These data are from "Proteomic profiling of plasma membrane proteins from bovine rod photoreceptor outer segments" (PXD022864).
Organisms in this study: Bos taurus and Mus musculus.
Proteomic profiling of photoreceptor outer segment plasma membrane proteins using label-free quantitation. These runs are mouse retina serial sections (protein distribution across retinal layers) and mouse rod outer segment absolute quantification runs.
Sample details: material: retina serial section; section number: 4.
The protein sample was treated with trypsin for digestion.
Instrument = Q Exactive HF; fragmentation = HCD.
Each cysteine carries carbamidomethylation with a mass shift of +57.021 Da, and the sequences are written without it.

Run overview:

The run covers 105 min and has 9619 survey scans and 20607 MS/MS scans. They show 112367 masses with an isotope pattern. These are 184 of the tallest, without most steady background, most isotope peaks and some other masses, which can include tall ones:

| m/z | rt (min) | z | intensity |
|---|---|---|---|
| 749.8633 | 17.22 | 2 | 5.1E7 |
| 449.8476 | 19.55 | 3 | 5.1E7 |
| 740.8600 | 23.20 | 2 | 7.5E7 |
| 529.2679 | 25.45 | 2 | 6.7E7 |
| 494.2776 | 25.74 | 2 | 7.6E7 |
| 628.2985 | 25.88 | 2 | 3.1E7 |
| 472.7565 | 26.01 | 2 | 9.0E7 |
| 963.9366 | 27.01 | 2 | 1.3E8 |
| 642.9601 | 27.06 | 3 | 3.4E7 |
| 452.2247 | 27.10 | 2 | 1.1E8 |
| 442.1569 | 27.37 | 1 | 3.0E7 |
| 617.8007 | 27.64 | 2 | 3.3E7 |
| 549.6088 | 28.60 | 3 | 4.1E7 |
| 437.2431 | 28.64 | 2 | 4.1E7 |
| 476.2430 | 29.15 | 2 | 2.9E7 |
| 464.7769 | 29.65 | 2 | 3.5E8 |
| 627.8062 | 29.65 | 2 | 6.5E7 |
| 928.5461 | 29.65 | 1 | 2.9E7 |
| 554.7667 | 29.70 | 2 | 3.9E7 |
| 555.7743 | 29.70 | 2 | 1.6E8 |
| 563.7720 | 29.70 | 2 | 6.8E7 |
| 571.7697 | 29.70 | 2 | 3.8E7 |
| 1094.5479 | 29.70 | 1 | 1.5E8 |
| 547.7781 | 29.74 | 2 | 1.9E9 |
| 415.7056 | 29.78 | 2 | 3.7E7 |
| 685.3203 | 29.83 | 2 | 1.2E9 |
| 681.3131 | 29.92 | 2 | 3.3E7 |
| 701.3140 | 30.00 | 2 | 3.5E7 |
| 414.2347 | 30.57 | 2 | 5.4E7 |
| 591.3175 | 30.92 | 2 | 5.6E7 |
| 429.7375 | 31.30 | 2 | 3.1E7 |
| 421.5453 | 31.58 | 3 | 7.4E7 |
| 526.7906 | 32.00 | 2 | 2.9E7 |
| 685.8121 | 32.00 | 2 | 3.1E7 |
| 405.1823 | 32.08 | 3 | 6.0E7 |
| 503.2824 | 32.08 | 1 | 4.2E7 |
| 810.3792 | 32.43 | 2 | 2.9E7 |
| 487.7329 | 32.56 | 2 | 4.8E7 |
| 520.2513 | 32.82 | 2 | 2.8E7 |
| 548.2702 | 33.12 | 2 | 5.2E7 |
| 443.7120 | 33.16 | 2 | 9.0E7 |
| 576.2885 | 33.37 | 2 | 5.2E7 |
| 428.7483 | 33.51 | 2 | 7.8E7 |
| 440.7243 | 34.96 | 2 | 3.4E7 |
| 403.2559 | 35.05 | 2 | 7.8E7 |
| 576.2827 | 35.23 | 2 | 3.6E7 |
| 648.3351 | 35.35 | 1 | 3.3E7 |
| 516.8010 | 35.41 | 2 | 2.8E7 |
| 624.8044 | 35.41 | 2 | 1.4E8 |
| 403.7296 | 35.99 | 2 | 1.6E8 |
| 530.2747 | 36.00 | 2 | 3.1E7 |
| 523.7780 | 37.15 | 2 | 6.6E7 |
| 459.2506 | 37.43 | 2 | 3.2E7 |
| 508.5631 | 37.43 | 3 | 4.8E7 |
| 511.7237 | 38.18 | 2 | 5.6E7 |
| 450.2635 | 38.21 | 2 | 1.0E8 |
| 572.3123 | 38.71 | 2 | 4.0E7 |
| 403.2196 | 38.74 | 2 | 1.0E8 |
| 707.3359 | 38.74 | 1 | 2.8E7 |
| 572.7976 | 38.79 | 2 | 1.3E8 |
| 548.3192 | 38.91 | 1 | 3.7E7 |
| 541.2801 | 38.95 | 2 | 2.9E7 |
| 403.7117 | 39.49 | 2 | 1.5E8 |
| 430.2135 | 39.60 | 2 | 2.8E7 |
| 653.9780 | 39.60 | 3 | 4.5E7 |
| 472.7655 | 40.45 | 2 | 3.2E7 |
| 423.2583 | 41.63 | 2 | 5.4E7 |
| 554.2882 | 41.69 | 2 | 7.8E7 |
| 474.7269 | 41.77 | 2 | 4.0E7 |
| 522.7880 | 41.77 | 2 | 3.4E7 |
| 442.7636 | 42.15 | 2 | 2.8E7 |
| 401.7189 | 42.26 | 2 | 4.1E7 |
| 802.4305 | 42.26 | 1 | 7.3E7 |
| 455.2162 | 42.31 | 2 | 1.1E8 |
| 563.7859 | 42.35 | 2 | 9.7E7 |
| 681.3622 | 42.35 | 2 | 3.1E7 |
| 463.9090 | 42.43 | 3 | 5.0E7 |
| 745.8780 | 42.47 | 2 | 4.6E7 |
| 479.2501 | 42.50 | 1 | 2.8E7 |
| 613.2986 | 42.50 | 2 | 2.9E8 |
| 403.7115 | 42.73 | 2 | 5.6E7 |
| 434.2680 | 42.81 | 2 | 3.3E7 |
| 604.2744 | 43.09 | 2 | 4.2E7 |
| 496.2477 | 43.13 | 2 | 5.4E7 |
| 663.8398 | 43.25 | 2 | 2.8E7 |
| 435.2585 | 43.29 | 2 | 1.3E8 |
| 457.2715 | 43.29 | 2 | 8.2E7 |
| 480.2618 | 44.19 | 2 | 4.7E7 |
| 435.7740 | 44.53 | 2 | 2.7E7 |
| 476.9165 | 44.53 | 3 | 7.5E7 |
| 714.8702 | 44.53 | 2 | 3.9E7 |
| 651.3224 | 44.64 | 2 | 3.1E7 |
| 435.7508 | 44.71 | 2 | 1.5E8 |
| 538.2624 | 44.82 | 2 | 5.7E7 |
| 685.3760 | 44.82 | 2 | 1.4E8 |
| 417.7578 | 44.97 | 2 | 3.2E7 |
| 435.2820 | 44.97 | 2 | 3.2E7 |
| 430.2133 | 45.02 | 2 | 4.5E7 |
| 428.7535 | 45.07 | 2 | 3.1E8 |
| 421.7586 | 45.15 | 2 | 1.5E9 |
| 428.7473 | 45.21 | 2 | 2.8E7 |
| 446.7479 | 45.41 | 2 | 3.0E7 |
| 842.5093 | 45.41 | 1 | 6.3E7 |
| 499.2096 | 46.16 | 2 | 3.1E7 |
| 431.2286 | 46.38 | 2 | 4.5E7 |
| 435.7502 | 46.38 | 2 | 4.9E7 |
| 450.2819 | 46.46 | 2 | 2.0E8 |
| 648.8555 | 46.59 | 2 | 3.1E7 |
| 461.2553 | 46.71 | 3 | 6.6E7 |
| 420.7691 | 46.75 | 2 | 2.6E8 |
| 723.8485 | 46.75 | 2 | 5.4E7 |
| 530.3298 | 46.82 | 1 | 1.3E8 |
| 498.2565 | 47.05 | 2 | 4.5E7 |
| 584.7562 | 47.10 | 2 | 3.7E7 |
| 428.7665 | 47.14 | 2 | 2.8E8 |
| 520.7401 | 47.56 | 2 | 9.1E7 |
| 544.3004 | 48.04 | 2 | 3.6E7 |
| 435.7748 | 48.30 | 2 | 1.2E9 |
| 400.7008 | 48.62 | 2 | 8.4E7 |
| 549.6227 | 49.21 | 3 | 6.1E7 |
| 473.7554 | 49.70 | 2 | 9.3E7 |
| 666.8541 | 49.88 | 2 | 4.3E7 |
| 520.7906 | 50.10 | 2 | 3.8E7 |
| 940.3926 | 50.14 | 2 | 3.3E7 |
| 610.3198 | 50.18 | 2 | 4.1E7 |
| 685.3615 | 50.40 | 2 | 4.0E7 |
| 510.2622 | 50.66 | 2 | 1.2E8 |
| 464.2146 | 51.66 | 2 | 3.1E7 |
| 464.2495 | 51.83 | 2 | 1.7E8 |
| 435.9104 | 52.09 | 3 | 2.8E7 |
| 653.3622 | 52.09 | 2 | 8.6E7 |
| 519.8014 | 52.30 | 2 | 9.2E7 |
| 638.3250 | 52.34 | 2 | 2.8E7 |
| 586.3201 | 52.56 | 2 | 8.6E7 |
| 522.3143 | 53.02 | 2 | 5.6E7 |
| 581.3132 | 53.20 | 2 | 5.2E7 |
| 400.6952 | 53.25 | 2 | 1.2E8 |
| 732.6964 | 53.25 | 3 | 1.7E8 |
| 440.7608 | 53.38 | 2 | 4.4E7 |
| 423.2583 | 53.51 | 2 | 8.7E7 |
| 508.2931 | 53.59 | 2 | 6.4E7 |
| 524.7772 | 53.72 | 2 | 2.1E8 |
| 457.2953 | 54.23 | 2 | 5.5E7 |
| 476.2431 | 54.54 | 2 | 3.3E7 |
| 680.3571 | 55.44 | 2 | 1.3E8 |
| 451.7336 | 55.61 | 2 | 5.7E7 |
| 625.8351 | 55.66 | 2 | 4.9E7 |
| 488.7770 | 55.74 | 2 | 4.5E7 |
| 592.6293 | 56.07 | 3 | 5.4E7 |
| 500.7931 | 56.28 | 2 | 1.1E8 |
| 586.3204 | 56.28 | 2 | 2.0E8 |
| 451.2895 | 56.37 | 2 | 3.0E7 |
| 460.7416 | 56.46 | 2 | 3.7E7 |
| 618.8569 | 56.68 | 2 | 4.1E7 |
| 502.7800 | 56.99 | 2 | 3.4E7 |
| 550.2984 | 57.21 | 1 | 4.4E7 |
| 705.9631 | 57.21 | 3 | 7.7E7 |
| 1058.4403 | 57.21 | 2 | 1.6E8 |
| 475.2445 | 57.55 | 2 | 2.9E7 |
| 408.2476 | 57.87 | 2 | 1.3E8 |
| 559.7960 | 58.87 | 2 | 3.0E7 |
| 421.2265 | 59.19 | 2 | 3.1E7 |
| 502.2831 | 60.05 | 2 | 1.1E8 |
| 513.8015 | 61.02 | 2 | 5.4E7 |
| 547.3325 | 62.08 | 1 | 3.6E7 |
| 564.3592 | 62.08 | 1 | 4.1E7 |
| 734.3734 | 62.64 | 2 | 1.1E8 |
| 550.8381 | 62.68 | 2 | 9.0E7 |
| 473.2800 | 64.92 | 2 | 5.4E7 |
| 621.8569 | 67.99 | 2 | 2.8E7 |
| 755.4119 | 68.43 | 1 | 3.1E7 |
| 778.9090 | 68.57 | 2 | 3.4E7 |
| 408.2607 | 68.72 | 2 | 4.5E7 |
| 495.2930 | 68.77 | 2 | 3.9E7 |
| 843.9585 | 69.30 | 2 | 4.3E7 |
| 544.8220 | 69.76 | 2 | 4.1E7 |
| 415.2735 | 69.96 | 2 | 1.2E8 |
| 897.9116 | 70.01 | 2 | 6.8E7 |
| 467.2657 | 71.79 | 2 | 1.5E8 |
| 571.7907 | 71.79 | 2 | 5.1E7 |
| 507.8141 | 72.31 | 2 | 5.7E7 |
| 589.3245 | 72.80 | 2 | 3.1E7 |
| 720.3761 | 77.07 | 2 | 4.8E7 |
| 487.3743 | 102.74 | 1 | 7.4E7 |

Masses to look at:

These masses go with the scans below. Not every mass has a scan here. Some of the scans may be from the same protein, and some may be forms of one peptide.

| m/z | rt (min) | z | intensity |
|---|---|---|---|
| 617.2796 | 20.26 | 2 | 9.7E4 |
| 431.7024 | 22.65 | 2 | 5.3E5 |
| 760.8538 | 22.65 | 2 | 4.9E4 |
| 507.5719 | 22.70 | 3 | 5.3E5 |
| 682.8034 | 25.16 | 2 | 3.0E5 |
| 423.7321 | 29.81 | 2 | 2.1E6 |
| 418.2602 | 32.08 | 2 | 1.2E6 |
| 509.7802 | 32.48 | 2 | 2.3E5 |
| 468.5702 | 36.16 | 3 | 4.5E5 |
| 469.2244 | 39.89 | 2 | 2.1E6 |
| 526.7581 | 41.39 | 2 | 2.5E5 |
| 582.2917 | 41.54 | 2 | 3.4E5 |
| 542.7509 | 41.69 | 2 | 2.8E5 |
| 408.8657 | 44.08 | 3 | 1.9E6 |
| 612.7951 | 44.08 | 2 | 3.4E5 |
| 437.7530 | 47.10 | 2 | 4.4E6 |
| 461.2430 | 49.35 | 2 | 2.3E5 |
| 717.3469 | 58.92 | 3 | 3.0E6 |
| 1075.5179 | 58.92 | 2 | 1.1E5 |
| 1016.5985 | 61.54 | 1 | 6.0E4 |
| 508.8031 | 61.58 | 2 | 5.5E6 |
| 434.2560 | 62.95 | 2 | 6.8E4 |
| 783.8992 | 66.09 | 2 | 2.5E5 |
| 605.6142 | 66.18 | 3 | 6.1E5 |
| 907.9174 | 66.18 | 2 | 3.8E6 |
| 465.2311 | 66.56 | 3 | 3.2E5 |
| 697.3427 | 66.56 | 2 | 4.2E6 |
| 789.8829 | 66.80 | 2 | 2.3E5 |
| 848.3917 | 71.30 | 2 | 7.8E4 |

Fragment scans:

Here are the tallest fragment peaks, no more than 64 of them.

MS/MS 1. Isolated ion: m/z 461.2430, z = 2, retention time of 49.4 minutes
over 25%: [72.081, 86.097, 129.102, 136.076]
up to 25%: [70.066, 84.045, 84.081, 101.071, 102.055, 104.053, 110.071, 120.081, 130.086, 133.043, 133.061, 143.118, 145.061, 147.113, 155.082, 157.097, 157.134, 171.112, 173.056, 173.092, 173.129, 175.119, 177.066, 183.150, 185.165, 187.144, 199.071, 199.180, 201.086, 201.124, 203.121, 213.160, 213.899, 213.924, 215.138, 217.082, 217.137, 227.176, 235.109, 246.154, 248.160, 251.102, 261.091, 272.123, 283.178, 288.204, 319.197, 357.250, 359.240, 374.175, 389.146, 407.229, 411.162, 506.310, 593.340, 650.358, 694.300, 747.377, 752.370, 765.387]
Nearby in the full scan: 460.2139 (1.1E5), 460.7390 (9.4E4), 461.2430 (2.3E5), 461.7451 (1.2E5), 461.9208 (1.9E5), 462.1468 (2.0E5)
Potential peptides:
- GVDGSFLAR, 0.99
Source protein: Tyrosine-protein phosphatase non-receptor type 11 (Ptpn11, P35235)
Ion assignments: 72.081 immonium V, 86.097 immonium L/I, 120.081 immonium F, 129.102 a2, 145.061 internal GS, 157.097 b2, 173.056 internal DG, 175.119 y1, 235.109 internal SF, 246.154 y2, 272.123 b3, 359.240 y3, 506.310 y4, 593.340 y5, 650.358 y6, 747.377 b8, 765.387 y7

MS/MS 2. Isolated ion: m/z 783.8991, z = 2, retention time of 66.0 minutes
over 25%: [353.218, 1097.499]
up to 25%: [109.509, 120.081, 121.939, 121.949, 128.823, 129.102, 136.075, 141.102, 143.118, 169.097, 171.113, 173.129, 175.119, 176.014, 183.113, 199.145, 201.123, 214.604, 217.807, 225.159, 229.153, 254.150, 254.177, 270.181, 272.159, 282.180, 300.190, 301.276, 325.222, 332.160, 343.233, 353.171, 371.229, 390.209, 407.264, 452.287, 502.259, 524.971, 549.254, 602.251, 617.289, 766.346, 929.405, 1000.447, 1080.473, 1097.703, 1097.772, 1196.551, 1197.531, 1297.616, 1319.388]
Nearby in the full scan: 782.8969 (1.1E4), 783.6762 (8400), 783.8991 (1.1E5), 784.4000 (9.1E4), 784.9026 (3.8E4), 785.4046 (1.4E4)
Potential peptides: none found

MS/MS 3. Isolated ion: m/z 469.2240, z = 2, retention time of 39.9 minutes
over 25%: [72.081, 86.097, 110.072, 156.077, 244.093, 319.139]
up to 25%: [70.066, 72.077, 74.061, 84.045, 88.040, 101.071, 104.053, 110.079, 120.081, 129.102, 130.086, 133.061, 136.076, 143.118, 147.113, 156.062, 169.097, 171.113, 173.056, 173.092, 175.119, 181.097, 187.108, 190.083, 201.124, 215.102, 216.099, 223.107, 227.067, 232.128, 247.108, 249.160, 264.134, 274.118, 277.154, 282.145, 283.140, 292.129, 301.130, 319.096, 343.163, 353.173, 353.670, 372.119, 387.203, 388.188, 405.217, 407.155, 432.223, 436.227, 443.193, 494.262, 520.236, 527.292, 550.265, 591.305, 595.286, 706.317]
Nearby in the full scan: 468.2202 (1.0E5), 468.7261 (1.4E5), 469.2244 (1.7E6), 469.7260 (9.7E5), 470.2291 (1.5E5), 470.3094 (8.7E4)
Potential peptides:
- VDQYLYH, 0.95
Source protein: Hexokinase-2 (Hk2, O08528) (or a close relative)
Ion assignments: 72.081 immonium V, 84.045 immonium Q-NH3, 86.097 immonium L/I, 88.040 immonium D, 101.071 immonium Q, 110.072 immonium H, 136.076 immonium Y, 156.077 y1, 187.108 a2, 215.102 b2, 216.099 internal DQ-CO, 244.093 internal DQ, 249.160 internal YL-CO, 264.134 internal QY-CO, 277.154 internal YL, 292.129 internal QY, 301.130 y2-H2O, 319.139 y2, 343.163 b3, 407.155 internal DQY, 432.223 y3, 520.236 internal DQYL, 595.286 y4, 706.317 y5-NH3

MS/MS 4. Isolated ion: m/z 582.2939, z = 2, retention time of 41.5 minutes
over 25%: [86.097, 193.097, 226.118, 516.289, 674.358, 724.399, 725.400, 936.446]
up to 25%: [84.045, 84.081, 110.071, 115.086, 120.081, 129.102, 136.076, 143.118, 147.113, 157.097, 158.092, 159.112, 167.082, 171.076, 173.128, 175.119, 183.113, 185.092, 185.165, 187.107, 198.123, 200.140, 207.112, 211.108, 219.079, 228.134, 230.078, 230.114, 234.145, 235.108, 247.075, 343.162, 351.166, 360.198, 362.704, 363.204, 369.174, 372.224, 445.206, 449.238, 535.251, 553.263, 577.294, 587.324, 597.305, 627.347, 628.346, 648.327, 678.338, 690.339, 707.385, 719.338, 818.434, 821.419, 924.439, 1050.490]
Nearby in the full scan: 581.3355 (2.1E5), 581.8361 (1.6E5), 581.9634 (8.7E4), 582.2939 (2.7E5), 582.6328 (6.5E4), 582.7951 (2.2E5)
Potential peptides:
- INDFSAGVANR, 0.99
Source protein: Glutamine synthetase (Glul, P15105)
Ion assignments: 86.097 immonium L/I, 120.081 immonium F, 158.092 y1-NH3, 175.119 y1, 200.140 a2, 211.108 b2-NH3, 228.134 b2, 343.162 b3, 360.198 y3, 516.289 y5, 587.324 y6, 674.358 y7, 821.419 y8, 936.446 y9, 1050.490 y10

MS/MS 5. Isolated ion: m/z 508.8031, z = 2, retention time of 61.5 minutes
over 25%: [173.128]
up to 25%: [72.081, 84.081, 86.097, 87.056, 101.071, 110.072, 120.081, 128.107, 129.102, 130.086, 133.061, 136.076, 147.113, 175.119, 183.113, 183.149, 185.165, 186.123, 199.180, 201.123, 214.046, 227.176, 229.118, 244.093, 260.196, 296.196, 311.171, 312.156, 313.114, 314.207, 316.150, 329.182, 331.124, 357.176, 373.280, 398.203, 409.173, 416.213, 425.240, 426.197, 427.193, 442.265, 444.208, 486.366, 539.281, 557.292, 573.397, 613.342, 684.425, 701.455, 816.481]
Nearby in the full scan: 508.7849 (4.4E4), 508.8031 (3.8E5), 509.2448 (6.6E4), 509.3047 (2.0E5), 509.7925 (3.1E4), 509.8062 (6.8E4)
Potential peptides:
- SLDQSILLK, 0.99
Source protein: Hexokinase-2 (Hk2, O08528)
Ion assignments: 84.081 immonium K-NH3, 86.097 immonium L/I, 101.071 immonium Q, 129.102 y1-H2O, 130.086 y1-NH3, 147.113 y1, 173.128 a2, 183.113 b2-H2O, 199.180 internal IL-CO, 201.123 b2, 227.176 internal IL, 229.118 internal LD, 244.093 internal DQ, 260.196 y2, 296.196 internal SIL-H2O, 311.171 internal QSI-H2O, 313.114 internal DQS-H2O, 314.207 internal SIL, 316.150 b3, 329.182 internal QSI, 331.124 internal DQS, 357.176 internal LDQ, 373.280 y3, 416.213 a4, 426.197 b4-H2O, 442.265 internal QSIL, 444.208 b4, 486.366 y4, 573.397 y5, 684.425 y6-NH3, 701.455 y6, 816.481 y7

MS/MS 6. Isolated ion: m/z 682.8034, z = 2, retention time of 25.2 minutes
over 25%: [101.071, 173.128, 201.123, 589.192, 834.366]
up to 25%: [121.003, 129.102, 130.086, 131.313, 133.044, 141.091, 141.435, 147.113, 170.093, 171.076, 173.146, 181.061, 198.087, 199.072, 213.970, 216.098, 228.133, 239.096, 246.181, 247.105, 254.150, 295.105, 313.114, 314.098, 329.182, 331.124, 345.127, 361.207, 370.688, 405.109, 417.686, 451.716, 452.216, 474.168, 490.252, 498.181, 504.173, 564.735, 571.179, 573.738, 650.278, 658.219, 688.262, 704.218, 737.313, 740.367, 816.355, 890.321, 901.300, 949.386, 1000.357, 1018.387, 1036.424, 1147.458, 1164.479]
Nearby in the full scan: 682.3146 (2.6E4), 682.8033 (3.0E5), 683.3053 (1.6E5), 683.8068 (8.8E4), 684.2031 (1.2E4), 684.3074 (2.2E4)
Potential peptides:
- TVQSDPSCEDVK, 0.99
Source protein: Isoform 2 of ADP-ribosylation factor-like protein 6 (Arl6, O88848-2)
Ion assignments: 101.071 immonium Q, 129.102 y1-H2O, 130.086 y1-NH3, 133.044 immonium C(cam), 147.113 y1, 173.128 a2, 198.087 internal QS-H2O, 201.123 b2, 216.098 internal QS, 228.133 internal VQ, 246.181 y2, 313.114 internal QSD-H2O, 329.182 b3, 331.124 internal QSD, 361.207 y3, 405.109 internal CED, 417.686 y7^2+, 474.168 internal PSCE, 490.252 y4, 504.173 internal CEDV, 573.738 y10-H2O^2+, 589.192 internal PSCED, 650.278 y5, 688.262 internal PSCEDV, 737.313 y6, 816.355 y7-H2O, 834.366 y7, 949.386 y8, 1036.424 y9, 1147.458 y10-NH3, 1164.479 y10

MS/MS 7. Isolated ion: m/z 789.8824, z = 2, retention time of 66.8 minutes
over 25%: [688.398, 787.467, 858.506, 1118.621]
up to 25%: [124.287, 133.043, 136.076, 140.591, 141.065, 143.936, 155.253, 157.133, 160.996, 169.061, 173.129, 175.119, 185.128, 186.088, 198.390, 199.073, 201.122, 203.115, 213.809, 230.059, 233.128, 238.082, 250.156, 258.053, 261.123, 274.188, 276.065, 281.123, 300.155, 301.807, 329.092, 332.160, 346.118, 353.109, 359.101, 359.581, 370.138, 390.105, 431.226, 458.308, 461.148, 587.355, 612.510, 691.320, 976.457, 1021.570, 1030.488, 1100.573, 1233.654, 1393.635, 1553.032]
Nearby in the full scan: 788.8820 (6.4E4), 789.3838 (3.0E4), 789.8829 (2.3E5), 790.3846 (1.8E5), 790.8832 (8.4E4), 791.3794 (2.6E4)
Potential peptides:
- ANCDPYAVTEAIVR, 0.99
Source protein: Glutamine synthetase (Glul, P15105)
Ion assignments: 133.043 immonium C(cam), 136.076 immonium Y, 157.133 internal AI-CO, 169.061 b2-NH3, 173.129 internal VT-CO, 175.119 y1, 185.128 internal AI, 186.088 b2, 201.122 internal VT, 233.128 internal PY-CO, 261.123 internal PY, 274.188 y2, 276.065 internal CD, 329.092 b3-NH3, 332.160 internal PYA, 346.118 b3, 458.308 y4, 461.148 b4, 587.355 y5, 688.398 y6, 787.467 y7, 858.506 y8, 1021.570 y9, 1118.621 y10, 1233.654 y11

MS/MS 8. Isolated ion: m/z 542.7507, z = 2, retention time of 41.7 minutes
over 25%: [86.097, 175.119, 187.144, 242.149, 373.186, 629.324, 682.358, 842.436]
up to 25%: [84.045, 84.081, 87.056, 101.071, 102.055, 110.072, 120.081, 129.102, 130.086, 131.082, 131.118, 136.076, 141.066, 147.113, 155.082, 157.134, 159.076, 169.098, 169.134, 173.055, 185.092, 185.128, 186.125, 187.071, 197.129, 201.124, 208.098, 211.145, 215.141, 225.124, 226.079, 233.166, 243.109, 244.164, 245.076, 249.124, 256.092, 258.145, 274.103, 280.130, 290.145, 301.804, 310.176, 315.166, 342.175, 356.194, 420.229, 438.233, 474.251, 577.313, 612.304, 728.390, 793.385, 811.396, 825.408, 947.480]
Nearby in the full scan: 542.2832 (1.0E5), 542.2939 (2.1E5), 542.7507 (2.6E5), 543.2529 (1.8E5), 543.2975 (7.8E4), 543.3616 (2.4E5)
Potential peptides:
- TGDEPFQYK, 0.99
Source protein: Glutamine synthetase (Glul, P15105)
Ion assignments: 84.045 immonium E-H2O, 84.081 immonium K-NH3, 101.071 immonium Q, 102.055 immonium E, 120.081 immonium F, 129.102 y1-H2O, 130.086 y1-NH3, 131.082 a2, 136.076 immonium Y, 141.066 b2-H2O, 147.113 y1, 159.076 b2, 256.092 b3-H2O, 274.103 b3, 310.176 y2, 373.186 internal PFQ, 438.233 y3, 682.358 y5, 793.385 y6-H2O, 811.396 y6

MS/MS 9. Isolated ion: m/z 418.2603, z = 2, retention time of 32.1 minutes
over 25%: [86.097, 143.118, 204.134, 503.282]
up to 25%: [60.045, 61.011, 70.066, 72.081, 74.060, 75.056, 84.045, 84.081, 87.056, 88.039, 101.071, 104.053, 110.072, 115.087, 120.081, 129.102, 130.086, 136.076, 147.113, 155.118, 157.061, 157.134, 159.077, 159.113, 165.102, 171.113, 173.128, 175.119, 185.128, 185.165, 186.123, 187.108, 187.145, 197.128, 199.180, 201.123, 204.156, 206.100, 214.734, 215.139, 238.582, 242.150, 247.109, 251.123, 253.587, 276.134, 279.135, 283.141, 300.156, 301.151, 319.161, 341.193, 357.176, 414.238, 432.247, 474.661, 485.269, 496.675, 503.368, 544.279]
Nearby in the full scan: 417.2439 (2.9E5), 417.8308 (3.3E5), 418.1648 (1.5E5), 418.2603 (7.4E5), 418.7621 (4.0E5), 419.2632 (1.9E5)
Potential peptides: not identified

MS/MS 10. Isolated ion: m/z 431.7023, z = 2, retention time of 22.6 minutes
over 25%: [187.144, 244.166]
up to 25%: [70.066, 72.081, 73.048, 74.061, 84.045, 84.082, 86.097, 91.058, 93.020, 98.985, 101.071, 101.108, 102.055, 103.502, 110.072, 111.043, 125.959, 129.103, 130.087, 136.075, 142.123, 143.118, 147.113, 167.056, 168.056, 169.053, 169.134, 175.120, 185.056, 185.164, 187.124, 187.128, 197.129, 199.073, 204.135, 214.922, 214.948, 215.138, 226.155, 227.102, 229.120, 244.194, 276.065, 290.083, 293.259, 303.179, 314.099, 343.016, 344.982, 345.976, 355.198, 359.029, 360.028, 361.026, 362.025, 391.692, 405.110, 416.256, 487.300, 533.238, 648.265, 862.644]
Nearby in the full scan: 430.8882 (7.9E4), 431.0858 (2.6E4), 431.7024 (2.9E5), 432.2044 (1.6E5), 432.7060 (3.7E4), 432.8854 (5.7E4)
Potential peptides:
- TLDCEPK, 0.95
Source protein: Glutamine synthetase (Glul, P15105)
Ion assignments: 70.066 immonium P, 74.061 a1, 84.045 immonium E-H2O, 84.082 immonium K-NH3, 86.097 immonium L/I, 101.108 immonium K, 102.055 immonium E, 129.103 y1-H2O, 130.087 y1-NH3, 147.113 y1, 187.144 a2, 197.129 b2-H2O, 215.138 b2, 226.155 y2-H2O, 227.102 internal EP, 229.120 internal LD, 244.166 y2, 276.065 internal DC, 355.198 y3-H2O, 533.238 y4, 648.265 y5

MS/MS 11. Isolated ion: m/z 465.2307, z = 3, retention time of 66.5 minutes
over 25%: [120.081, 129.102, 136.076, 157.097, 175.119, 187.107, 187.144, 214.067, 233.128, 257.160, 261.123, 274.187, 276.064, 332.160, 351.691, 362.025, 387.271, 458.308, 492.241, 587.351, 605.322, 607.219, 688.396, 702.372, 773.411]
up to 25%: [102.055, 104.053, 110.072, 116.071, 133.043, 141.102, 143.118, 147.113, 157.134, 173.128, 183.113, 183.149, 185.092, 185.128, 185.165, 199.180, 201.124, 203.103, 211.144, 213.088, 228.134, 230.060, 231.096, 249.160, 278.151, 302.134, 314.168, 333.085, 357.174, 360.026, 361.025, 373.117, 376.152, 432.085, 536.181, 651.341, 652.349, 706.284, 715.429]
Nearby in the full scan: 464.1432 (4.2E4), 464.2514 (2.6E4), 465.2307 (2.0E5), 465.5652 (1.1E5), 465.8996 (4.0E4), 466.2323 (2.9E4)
Against scan 7, this peptide measures about 185.08 Da lighter. The peaks in common include that scan's y1, y2, y4, y5 and y6. Moved by the same mass: that scan's b4 to 276.064 (b2 here).
Potential peptides:
- CDPYAVTEAIVR, 0.99
Source protein: Glutamine synthetase (Glul, P15105)
Ion assignments: 102.055 immonium E, 133.043 a1, 136.076 immonium Y, 175.119 y1, 257.160 y2-NH3, 274.187 y2, 276.064 b2, 302.134 internal TEA, 314.168 internal EAI, 332.160 internal PYA, 373.117 b3, 376.152 internal DPY, 387.271 y3, 458.308 y4, 536.181 b4, 587.351 y5, 607.219 b5, 688.396 y6, 706.284 b6

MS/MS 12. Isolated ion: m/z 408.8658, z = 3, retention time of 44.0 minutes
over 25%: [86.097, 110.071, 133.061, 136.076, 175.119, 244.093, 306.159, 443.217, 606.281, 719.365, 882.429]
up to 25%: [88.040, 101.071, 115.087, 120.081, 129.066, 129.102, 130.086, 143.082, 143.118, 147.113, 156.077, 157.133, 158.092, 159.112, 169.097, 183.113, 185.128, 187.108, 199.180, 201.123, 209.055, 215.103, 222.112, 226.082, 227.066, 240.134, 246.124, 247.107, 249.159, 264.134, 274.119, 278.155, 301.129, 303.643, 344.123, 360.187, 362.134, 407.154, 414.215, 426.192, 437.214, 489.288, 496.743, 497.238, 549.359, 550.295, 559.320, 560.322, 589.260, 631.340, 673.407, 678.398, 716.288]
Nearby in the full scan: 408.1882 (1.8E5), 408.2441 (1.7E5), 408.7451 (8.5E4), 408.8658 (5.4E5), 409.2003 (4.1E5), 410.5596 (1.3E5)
Against scan 3, this peptide measures about 287.14 Da heavier. Shared peaks include that scan's b2. Moved by the same mass: that scan's y1 to 443.217 (y3 here), y2 to 606.281 (y4 here), y3 to 719.365 (y5 here), y4 to 882.429 (y6 here).
Potential peptides:
- VDQYLYHMR, 0.99
Source protein: Hexokinase-2 (Hk2, O08528)
Ion assignments: 86.097 immonium L/I, 88.040 immonium D, 101.071 immonium Q, 110.071 immonium H, 136.076 immonium Y, 158.092 y1-NH3, 175.119 y1, 187.108 a2, 215.103 b2, 222.112 y3^2+, 244.093 internal DQ, 301.129 internal YH, 303.643 y4^2+, 306.159 y2, 360.187 y5^2+, 407.154 internal DQY, 414.215 internal LYH, 426.192 y3-NH3, 443.217 y3, 497.238 y7-NH3^2+, 589.260 y4-NH3, 606.281 y4, 719.365 y5, 882.429 y6

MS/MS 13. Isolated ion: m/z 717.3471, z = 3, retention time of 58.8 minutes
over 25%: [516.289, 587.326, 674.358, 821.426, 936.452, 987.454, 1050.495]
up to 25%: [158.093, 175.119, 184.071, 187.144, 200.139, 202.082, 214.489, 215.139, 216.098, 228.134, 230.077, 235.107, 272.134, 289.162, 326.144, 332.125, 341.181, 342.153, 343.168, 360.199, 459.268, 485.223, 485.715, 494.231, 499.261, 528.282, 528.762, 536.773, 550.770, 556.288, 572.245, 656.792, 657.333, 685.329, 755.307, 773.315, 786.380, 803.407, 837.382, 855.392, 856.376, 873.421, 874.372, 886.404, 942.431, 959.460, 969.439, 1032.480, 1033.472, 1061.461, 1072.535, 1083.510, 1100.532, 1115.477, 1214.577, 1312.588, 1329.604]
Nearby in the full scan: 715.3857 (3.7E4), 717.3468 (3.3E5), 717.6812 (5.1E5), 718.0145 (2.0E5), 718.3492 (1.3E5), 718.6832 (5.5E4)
Against scan 4, the neutral mass is about 986.45 Da heavier. Shared peaks include that scan's y1, y3, y5, y6, y7, y8, y9 and y10. Moved by the same mass: that scan's b2 to 1214.577 (b11 here), b3 to 1329.604 (b12 here).
Potential peptides:
- LTGFHETSNINDFSAGVANR, 0.99
Source protein: Glutamine synthetase (Glul, P15105)
Ion assignments: 158.093 y1-NH3, 175.119 y1, 184.071 internal SN-H2O, 187.144 a2, 200.139 internal NI-CO, 202.082 internal SN, 215.139 b2, 216.098 internal SAG, 228.134 internal NI, 230.077 internal ND, 235.107 internal FS, 272.134 y2-NH3, 289.162 y2, 343.168 b6^2+, 360.199 y3, 459.268 y4, 485.223 b9-H2O^2+, 485.715 b9-NH3^2+, 494.231 b9^2+, 499.261 y5-NH3, 516.289 y5, 550.770 b10^2+, 556.288 b5, 587.326 y6, 656.792 b12-NH3^2+, 657.333 y7-NH3, 674.358 y7, 685.329 b6, 786.380 b7, 821.426 y8, 837.382 b16-H2O^2+, 855.392 b8-H2O, 936.452 y9, 959.460 a9, 969.439 b9-H2O, 987.454 b9, 1032.480 y10-H2O, 1033.472 y10-NH3, 1050.495 y10, 1072.535 a10, 1083.510 b10-NH3, 1100.532 b10, 1214.577 b11, 1312.588 b12-NH3, 1329.604 b12

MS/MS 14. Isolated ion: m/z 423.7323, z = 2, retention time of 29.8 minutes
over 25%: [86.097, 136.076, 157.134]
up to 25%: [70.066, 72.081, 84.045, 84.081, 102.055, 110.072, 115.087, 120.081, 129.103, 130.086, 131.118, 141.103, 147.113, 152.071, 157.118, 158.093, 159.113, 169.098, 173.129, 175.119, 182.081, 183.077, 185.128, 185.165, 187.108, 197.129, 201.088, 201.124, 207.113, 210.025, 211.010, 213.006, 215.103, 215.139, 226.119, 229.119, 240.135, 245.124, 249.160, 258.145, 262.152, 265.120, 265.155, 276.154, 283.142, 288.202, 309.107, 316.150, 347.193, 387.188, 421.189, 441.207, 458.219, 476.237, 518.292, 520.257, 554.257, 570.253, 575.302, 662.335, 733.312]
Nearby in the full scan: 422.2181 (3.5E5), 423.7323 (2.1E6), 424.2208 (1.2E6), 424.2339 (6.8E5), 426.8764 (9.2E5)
Potential peptides:
- ALSVEAEK, 0.99
Source protein: RNA-binding protein Ro60 (RO60, O08848)
Ion assignments: 72.081 immonium V, 84.045 immonium E-H2O, 84.081 immonium K-NH3, 86.097 immonium L/I, 102.055 immonium E, 129.103 y1-H2O, 130.086 y1-NH3, 147.113 y1, 157.134 a2, 159.113 internal SV-CO, 169.098 internal SV-H2O, 173.129 internal LS-CO, 183.077 internal EA-H2O, 185.128 b2, 187.108 internal SV, 201.088 internal EA, 201.124 internal LS, 229.119 internal VE, 258.145 y2-H2O, 276.154 y2, 316.150 internal SVE, 347.193 y3, 387.188 internal SVEA, 476.237 y4, 575.302 y5, 662.335 y6

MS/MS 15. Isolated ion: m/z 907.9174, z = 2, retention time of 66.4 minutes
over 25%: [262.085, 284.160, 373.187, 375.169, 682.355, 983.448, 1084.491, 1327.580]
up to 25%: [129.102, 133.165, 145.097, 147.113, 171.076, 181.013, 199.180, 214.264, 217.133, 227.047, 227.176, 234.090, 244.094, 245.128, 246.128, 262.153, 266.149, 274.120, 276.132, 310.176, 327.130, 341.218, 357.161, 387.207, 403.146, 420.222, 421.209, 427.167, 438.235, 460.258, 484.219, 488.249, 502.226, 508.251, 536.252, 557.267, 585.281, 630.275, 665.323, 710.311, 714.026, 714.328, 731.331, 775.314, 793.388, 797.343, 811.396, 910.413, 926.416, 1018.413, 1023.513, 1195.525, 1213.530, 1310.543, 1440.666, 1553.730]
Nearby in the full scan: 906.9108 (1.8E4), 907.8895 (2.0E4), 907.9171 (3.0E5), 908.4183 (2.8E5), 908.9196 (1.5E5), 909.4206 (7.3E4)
Relative to scan 8, this peptide measures about 730.33 Da heavier. Shared peaks include that scan's y1, y2, y3, y5 and y6.
Potential peptides:
- TCLLNETGDEPFQYK, 0.99
Source protein: Glutamine synthetase (Glul, P15105)
Ion assignments: 129.102 y1-H2O, 147.113 y1, 199.180 internal LL-CO, 217.133 internal PF-CO, 227.176 internal LL, 234.090 a2, 244.094 internal NE, 245.128 internal PF, 246.128 internal CL-CO, 262.085 b2, 274.120 internal CL, 276.132 internal FQ, 310.176 y2, 341.218 internal LLN, 357.161 b3-H2O, 373.187 internal PFQ, 375.169 b3, 387.207 internal CLL, 403.146 internal ETGD, 420.222 y3-H2O, 421.209 y3-NH3, 438.235 y3, 460.258 a4, 488.249 b4, 502.226 internal EPFQ, 536.252 internal PFQY, 665.323 y5-NH3, 682.355 y5, 731.331 b6, 793.388 y6-H2O, 811.396 y6, 926.416 y7, 983.448 y8, 1084.491 y9, 1195.525 y10-H2O, 1213.530 y10, 1310.543 y11-NH3, 1327.580 y11, 1440.666 y12, 1553.730 y13

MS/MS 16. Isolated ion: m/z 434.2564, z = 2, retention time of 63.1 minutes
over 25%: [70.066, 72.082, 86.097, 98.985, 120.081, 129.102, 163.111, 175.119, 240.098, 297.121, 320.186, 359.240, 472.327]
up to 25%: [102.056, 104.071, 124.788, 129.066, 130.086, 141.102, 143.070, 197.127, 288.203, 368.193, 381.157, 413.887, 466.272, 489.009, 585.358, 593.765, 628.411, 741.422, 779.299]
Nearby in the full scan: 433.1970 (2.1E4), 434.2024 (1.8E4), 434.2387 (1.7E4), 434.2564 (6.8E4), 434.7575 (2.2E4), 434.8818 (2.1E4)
Potential peptides:
- (-17.03)-QQGVLALR, 0.99
Source protein: Methionine--tRNA ligase, cytoplasmic (Mars1, Q68FL6)
Ion assignments: 72.082 immonium V, 86.097 immonium L/I, 175.119 y1, 240.098 b2, 288.203 y2, 297.121 b3, 359.240 y3, 472.327 y4, 628.411 y6

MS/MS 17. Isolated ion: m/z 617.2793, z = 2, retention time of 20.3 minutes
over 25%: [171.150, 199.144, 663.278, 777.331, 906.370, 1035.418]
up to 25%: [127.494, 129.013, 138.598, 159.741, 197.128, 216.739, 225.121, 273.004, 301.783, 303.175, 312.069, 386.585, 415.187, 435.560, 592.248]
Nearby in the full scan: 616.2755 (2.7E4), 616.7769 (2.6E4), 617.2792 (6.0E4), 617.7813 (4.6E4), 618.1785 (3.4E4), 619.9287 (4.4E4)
Potential peptides:
- VVEENACEQR, 0.99
Source protein: FERM and PDZ domain-containing protein 2 (Frmpd2, A0A140LI67)
Ion assignments: 171.150 a2, 199.144 b2, 303.175 y2, 415.187 y3-NH3, 592.248 y4, 663.278 y5, 777.331 y6, 906.370 y7, 1035.418 y8

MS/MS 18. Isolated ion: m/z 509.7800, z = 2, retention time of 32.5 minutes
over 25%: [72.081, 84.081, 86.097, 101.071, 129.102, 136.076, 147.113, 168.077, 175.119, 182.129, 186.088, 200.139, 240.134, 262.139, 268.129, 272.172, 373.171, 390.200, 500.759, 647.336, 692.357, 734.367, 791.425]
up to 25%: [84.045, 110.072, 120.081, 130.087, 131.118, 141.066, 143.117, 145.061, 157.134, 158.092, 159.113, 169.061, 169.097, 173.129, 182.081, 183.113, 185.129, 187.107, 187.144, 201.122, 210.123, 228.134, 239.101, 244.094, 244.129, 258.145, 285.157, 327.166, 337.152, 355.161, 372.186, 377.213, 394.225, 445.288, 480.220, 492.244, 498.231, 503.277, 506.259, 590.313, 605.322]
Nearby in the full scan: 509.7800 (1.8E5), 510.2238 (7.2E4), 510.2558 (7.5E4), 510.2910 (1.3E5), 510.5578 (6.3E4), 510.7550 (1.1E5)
Potential peptides:
- QVVSVETTR, 0.99
Source protein: Echinoderm microtubule-associated protein-like 1 (Eml1, Q05BC3)
Ion assignments: 72.081 immonium V, 84.045 immonium E-H2O, 101.071 a1, 158.092 y1-NH3, 175.119 y1, 200.139 a2, 210.123 b2-H2O, 228.134 b2, 377.213 y3, 506.259 y4, 605.322 y5, 692.357 y6, 791.425 y7

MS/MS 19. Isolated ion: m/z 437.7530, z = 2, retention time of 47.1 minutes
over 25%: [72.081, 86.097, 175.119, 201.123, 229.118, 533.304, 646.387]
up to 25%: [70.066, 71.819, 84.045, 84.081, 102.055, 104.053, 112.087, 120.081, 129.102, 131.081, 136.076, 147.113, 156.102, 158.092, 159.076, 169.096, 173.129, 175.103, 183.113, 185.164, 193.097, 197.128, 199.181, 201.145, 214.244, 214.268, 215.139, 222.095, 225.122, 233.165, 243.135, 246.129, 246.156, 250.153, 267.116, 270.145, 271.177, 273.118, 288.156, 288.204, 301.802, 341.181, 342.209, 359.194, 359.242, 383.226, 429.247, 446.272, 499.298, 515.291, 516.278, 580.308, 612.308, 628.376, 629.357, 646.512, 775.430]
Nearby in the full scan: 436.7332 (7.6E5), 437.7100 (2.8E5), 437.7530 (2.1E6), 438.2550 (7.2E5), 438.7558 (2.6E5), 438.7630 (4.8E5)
Potential peptides:
- VELSSLAR, 0.99
Source protein: Acidic leucine-rich nuclear phosphoprotein 32 family member E (Anp32e, P97822)
Ion assignments: 72.081 immonium V, 84.045 immonium E-H2O, 86.097 immonium L/I, 102.055 immonium E, 112.087 immonium R-NH3, 158.092 y1-NH3, 175.119 y1, 201.123 a2, 215.139 internal EL-CO, 225.122 internal EL-H2O, 229.118 b2, 243.135 internal EL, 246.156 y2, 270.145 internal LSS-H2O, 288.156 internal LSS, 342.209 y3-NH3, 359.194 internal SSLA, 359.242 y3, 446.272 y4, 515.291 y5-H2O, 516.278 y5-NH3, 533.304 y5, 628.376 y6-H2O, 646.387 y6, 775.430 y7

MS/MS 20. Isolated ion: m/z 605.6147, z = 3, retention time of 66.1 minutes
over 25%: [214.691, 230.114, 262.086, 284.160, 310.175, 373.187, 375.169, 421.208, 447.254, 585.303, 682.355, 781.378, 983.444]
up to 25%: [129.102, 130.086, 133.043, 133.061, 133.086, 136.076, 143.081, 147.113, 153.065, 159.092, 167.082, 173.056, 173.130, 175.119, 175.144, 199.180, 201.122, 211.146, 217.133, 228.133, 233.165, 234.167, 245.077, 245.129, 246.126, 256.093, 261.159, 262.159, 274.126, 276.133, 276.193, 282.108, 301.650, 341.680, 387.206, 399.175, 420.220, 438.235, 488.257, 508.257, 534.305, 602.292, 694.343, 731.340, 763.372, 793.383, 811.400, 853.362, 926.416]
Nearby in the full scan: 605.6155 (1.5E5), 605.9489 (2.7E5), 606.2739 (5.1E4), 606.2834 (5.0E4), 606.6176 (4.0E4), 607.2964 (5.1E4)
Same neutral mass as scan 15, at another charge and at about the same time. The peaks in common include that scan's b6, y1, y2, y3, y5, y6, y7 and y8.
Potential peptides:
- TCLLNETGDEPFQYK, 0.99
Source protein: Glutamine synthetase (Glul, P15105)
Ion assignments: 129.102 y1-H2O, 130.086 y1-NH3, 133.043 immonium C(cam), 136.076 immonium Y, 147.113 y1, 173.056 internal GD, 217.133 internal PF-CO, 228.133 internal LN, 245.077 internal DE, 245.129 internal PF, 262.086 b2, 276.133 internal FQ, 310.175 y2, 341.680 y5^2+, 373.187 internal PFQ, 375.169 b3, 387.206 internal CLL, 421.208 y3-NH3, 438.235 y3, 488.257 b4, 585.303 y4, 602.292 b5, 682.355 y5, 731.340 b6, 793.383 y6-H2O, 811.400 y6, 926.416 y7, 983.444 y8

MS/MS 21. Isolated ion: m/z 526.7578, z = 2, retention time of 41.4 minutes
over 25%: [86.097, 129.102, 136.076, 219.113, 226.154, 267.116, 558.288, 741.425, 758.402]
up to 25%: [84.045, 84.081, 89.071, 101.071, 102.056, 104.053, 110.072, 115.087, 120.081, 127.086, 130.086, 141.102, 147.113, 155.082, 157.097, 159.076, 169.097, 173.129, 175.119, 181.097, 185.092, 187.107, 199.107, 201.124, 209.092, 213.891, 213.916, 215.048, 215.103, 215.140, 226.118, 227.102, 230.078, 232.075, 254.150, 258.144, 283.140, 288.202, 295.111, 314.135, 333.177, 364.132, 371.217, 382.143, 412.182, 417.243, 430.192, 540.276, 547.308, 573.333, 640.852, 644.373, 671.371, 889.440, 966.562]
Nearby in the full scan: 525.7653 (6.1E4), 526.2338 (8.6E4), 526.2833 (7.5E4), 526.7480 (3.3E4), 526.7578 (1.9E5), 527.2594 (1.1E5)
Potential peptides:
- YMSLPQGEK, 0.99
Source protein: Glutamine synthetase (Glul, P15105)
Ion assignments: 84.045 immonium E-H2O, 84.081 immonium K-NH3, 86.097 immonium L/I, 101.071 immonium Q, 102.056 immonium E, 104.053 immonium M, 129.102 y1-H2O, 130.086 y1-NH3, 136.076 immonium Y, 147.113 y1, 258.144 y2-H2O, 267.116 a2, 283.140 internal PQG, 295.111 b2, 333.177 y3, 364.132 b3-H2O, 382.143 b3, 412.182 internal PQGE, 540.276 y5-H2O, 558.288 y5, 671.371 y6, 758.402 y7, 889.440 y8

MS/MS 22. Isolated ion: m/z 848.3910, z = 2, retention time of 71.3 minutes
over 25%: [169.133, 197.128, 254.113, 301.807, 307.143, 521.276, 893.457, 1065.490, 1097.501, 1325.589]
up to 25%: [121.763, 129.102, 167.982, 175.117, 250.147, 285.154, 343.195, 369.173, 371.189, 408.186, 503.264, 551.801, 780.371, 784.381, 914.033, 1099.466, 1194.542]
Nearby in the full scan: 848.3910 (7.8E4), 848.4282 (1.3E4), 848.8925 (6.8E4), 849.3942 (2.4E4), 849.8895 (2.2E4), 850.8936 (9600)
Potential peptides:
- SSPVMEGDLMQLTCK, 0.99
Source protein: Cell adhesion molecule 2 (Cadm2, Q8BLQ9)
Ion assignments: 129.102 y1-H2O, 169.133 internal PV-CO, 197.128 internal PV, 254.113 b3-H2O, 307.143 y2, 343.195 a4, 371.189 b4, 408.186 y3, 503.264 y4-H2O, 521.276 y4, 780.371 y6, 893.457 y7, 1065.490 y9, 1194.542 y10, 1325.589 y11

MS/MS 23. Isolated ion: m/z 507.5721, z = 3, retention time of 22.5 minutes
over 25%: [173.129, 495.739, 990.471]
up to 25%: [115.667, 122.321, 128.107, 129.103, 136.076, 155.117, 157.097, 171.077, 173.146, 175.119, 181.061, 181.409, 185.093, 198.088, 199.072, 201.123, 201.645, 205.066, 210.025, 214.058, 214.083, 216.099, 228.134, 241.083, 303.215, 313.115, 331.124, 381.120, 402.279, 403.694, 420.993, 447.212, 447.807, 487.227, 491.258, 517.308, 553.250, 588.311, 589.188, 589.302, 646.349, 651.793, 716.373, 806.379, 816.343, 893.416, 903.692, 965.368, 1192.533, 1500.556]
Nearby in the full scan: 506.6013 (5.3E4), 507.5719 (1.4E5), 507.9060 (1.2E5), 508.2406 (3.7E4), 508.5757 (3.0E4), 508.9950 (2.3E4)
Against scan 6, the neutral mass is about 156.10 Da heavier. Recurring here: that scan's b2. Shifted by that mass: that scan's y1 to 303.215 (y2 here), y2 to 402.279 (y3 here), y3 to 517.308 (y4 here), y4 to 646.349 (y5 here), y5 to 806.379 (y6 here).
Potential peptides:
- TVQSDPSCEDVKR, 0.99
Source protein: Isoform 2 of ADP-ribosylation factor-like protein 6 (Arl6, O88848-2)
Ion assignments: 157.097 internal PS-CO, 173.129 a2, 175.119 y1, 185.093 internal PS, 198.088 internal QS-H2O, 201.123 b2, 201.645 y3^2+, 216.099 internal QS, 228.134 internal VQ, 303.215 y2, 313.115 internal QSD-H2O, 331.124 internal QSD, 402.279 y3, 403.694 y6^2+, 447.212 y7^2+, 487.227 y8-NH3^2+, 495.739 y8^2+, 517.308 y4, 553.250 y9^2+, 646.349 y5, 651.793 y11-H2O^2+, 806.379 y6, 893.416 y7, 990.471 y8, 1192.533 y10

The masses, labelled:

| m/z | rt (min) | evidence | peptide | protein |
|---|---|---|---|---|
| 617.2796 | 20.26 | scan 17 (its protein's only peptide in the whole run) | VVEENACEQR | Frmpd2 (rests on one peptide) |
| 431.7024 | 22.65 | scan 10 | TLDCEPK | Glul |
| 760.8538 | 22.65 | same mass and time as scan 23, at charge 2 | TVQSDPSCEDVKR | Arl6 |
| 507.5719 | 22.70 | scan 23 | TVQSDPSCEDVKR | Arl6 |
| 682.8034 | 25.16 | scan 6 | TVQSDPSCEDVK | Arl6 |
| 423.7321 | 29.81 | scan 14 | ALSVEAEK | RO60 |
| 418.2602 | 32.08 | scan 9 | no label | - |
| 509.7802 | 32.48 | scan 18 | QVVSVETTR | Eml1 |
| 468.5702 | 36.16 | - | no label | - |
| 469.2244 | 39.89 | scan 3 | VDQYLYH | Hk2 (or a close relative) |
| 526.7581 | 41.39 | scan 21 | YMSLPQGEK | Glul |
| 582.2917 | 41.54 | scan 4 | INDFSAGVANR | Glul |
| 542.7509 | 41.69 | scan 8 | TGDEPFQYK | Glul |
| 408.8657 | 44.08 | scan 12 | VDQYLYHMR | Hk2 |
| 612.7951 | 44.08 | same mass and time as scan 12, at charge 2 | VDQYLYHMR | Hk2 |
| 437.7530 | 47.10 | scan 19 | VELSSLAR | Anp32e |
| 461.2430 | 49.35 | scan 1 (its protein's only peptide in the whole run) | GVDGSFLAR | Ptpn11 (rests on one peptide) |
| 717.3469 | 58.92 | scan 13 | LTGFHETSNINDFSAGVANR | Glul |
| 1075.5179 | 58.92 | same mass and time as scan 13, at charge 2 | LTGFHETSNINDFSAGVANR | Glul |
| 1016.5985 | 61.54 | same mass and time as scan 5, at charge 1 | SLDQSILLK | Hk2 |
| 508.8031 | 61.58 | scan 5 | SLDQSILLK | Hk2 |
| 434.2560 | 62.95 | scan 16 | (-17.03)-QQGVLALR | Mars1 |
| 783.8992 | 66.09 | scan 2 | no label | - |
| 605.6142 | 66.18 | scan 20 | TCLLNETGDEPFQYK | Glul |
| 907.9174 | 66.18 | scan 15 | TCLLNETGDEPFQYK | Glul |
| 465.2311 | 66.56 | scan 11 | CDPYAVTEAIVR | Glul |
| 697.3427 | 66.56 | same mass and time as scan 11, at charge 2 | CDPYAVTEAIVR | Glul |
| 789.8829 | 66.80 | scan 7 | ANCDPYAVTEAIVR | Glul |
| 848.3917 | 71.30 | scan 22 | SSPVMEGDLMQLTCK | Cadm2 |

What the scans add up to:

- Scans 3, 5 and 12: 3 peptides of Hexokinase-2 (Hk2, O08528). These scans cover residues 22-30 and 610-618 of its 917 residues. 1 of the peptides could also come from a close relative.
- Scans 4, 7, 8, 10, 11, 13, 15, 20 and 21: 8 peptides of Glutamine synthetase (Glul, P15105). These scans cover residues 17-25, 46-52, 300-319 and 344-372 of its 373 residues.
- Scans 6 and 23: 2 peptides of Isoform 2 of ADP-ribosylation factor-like protein 6 (Arl6, O88848-2). These scans cover residues 181-193 of its 193 residues.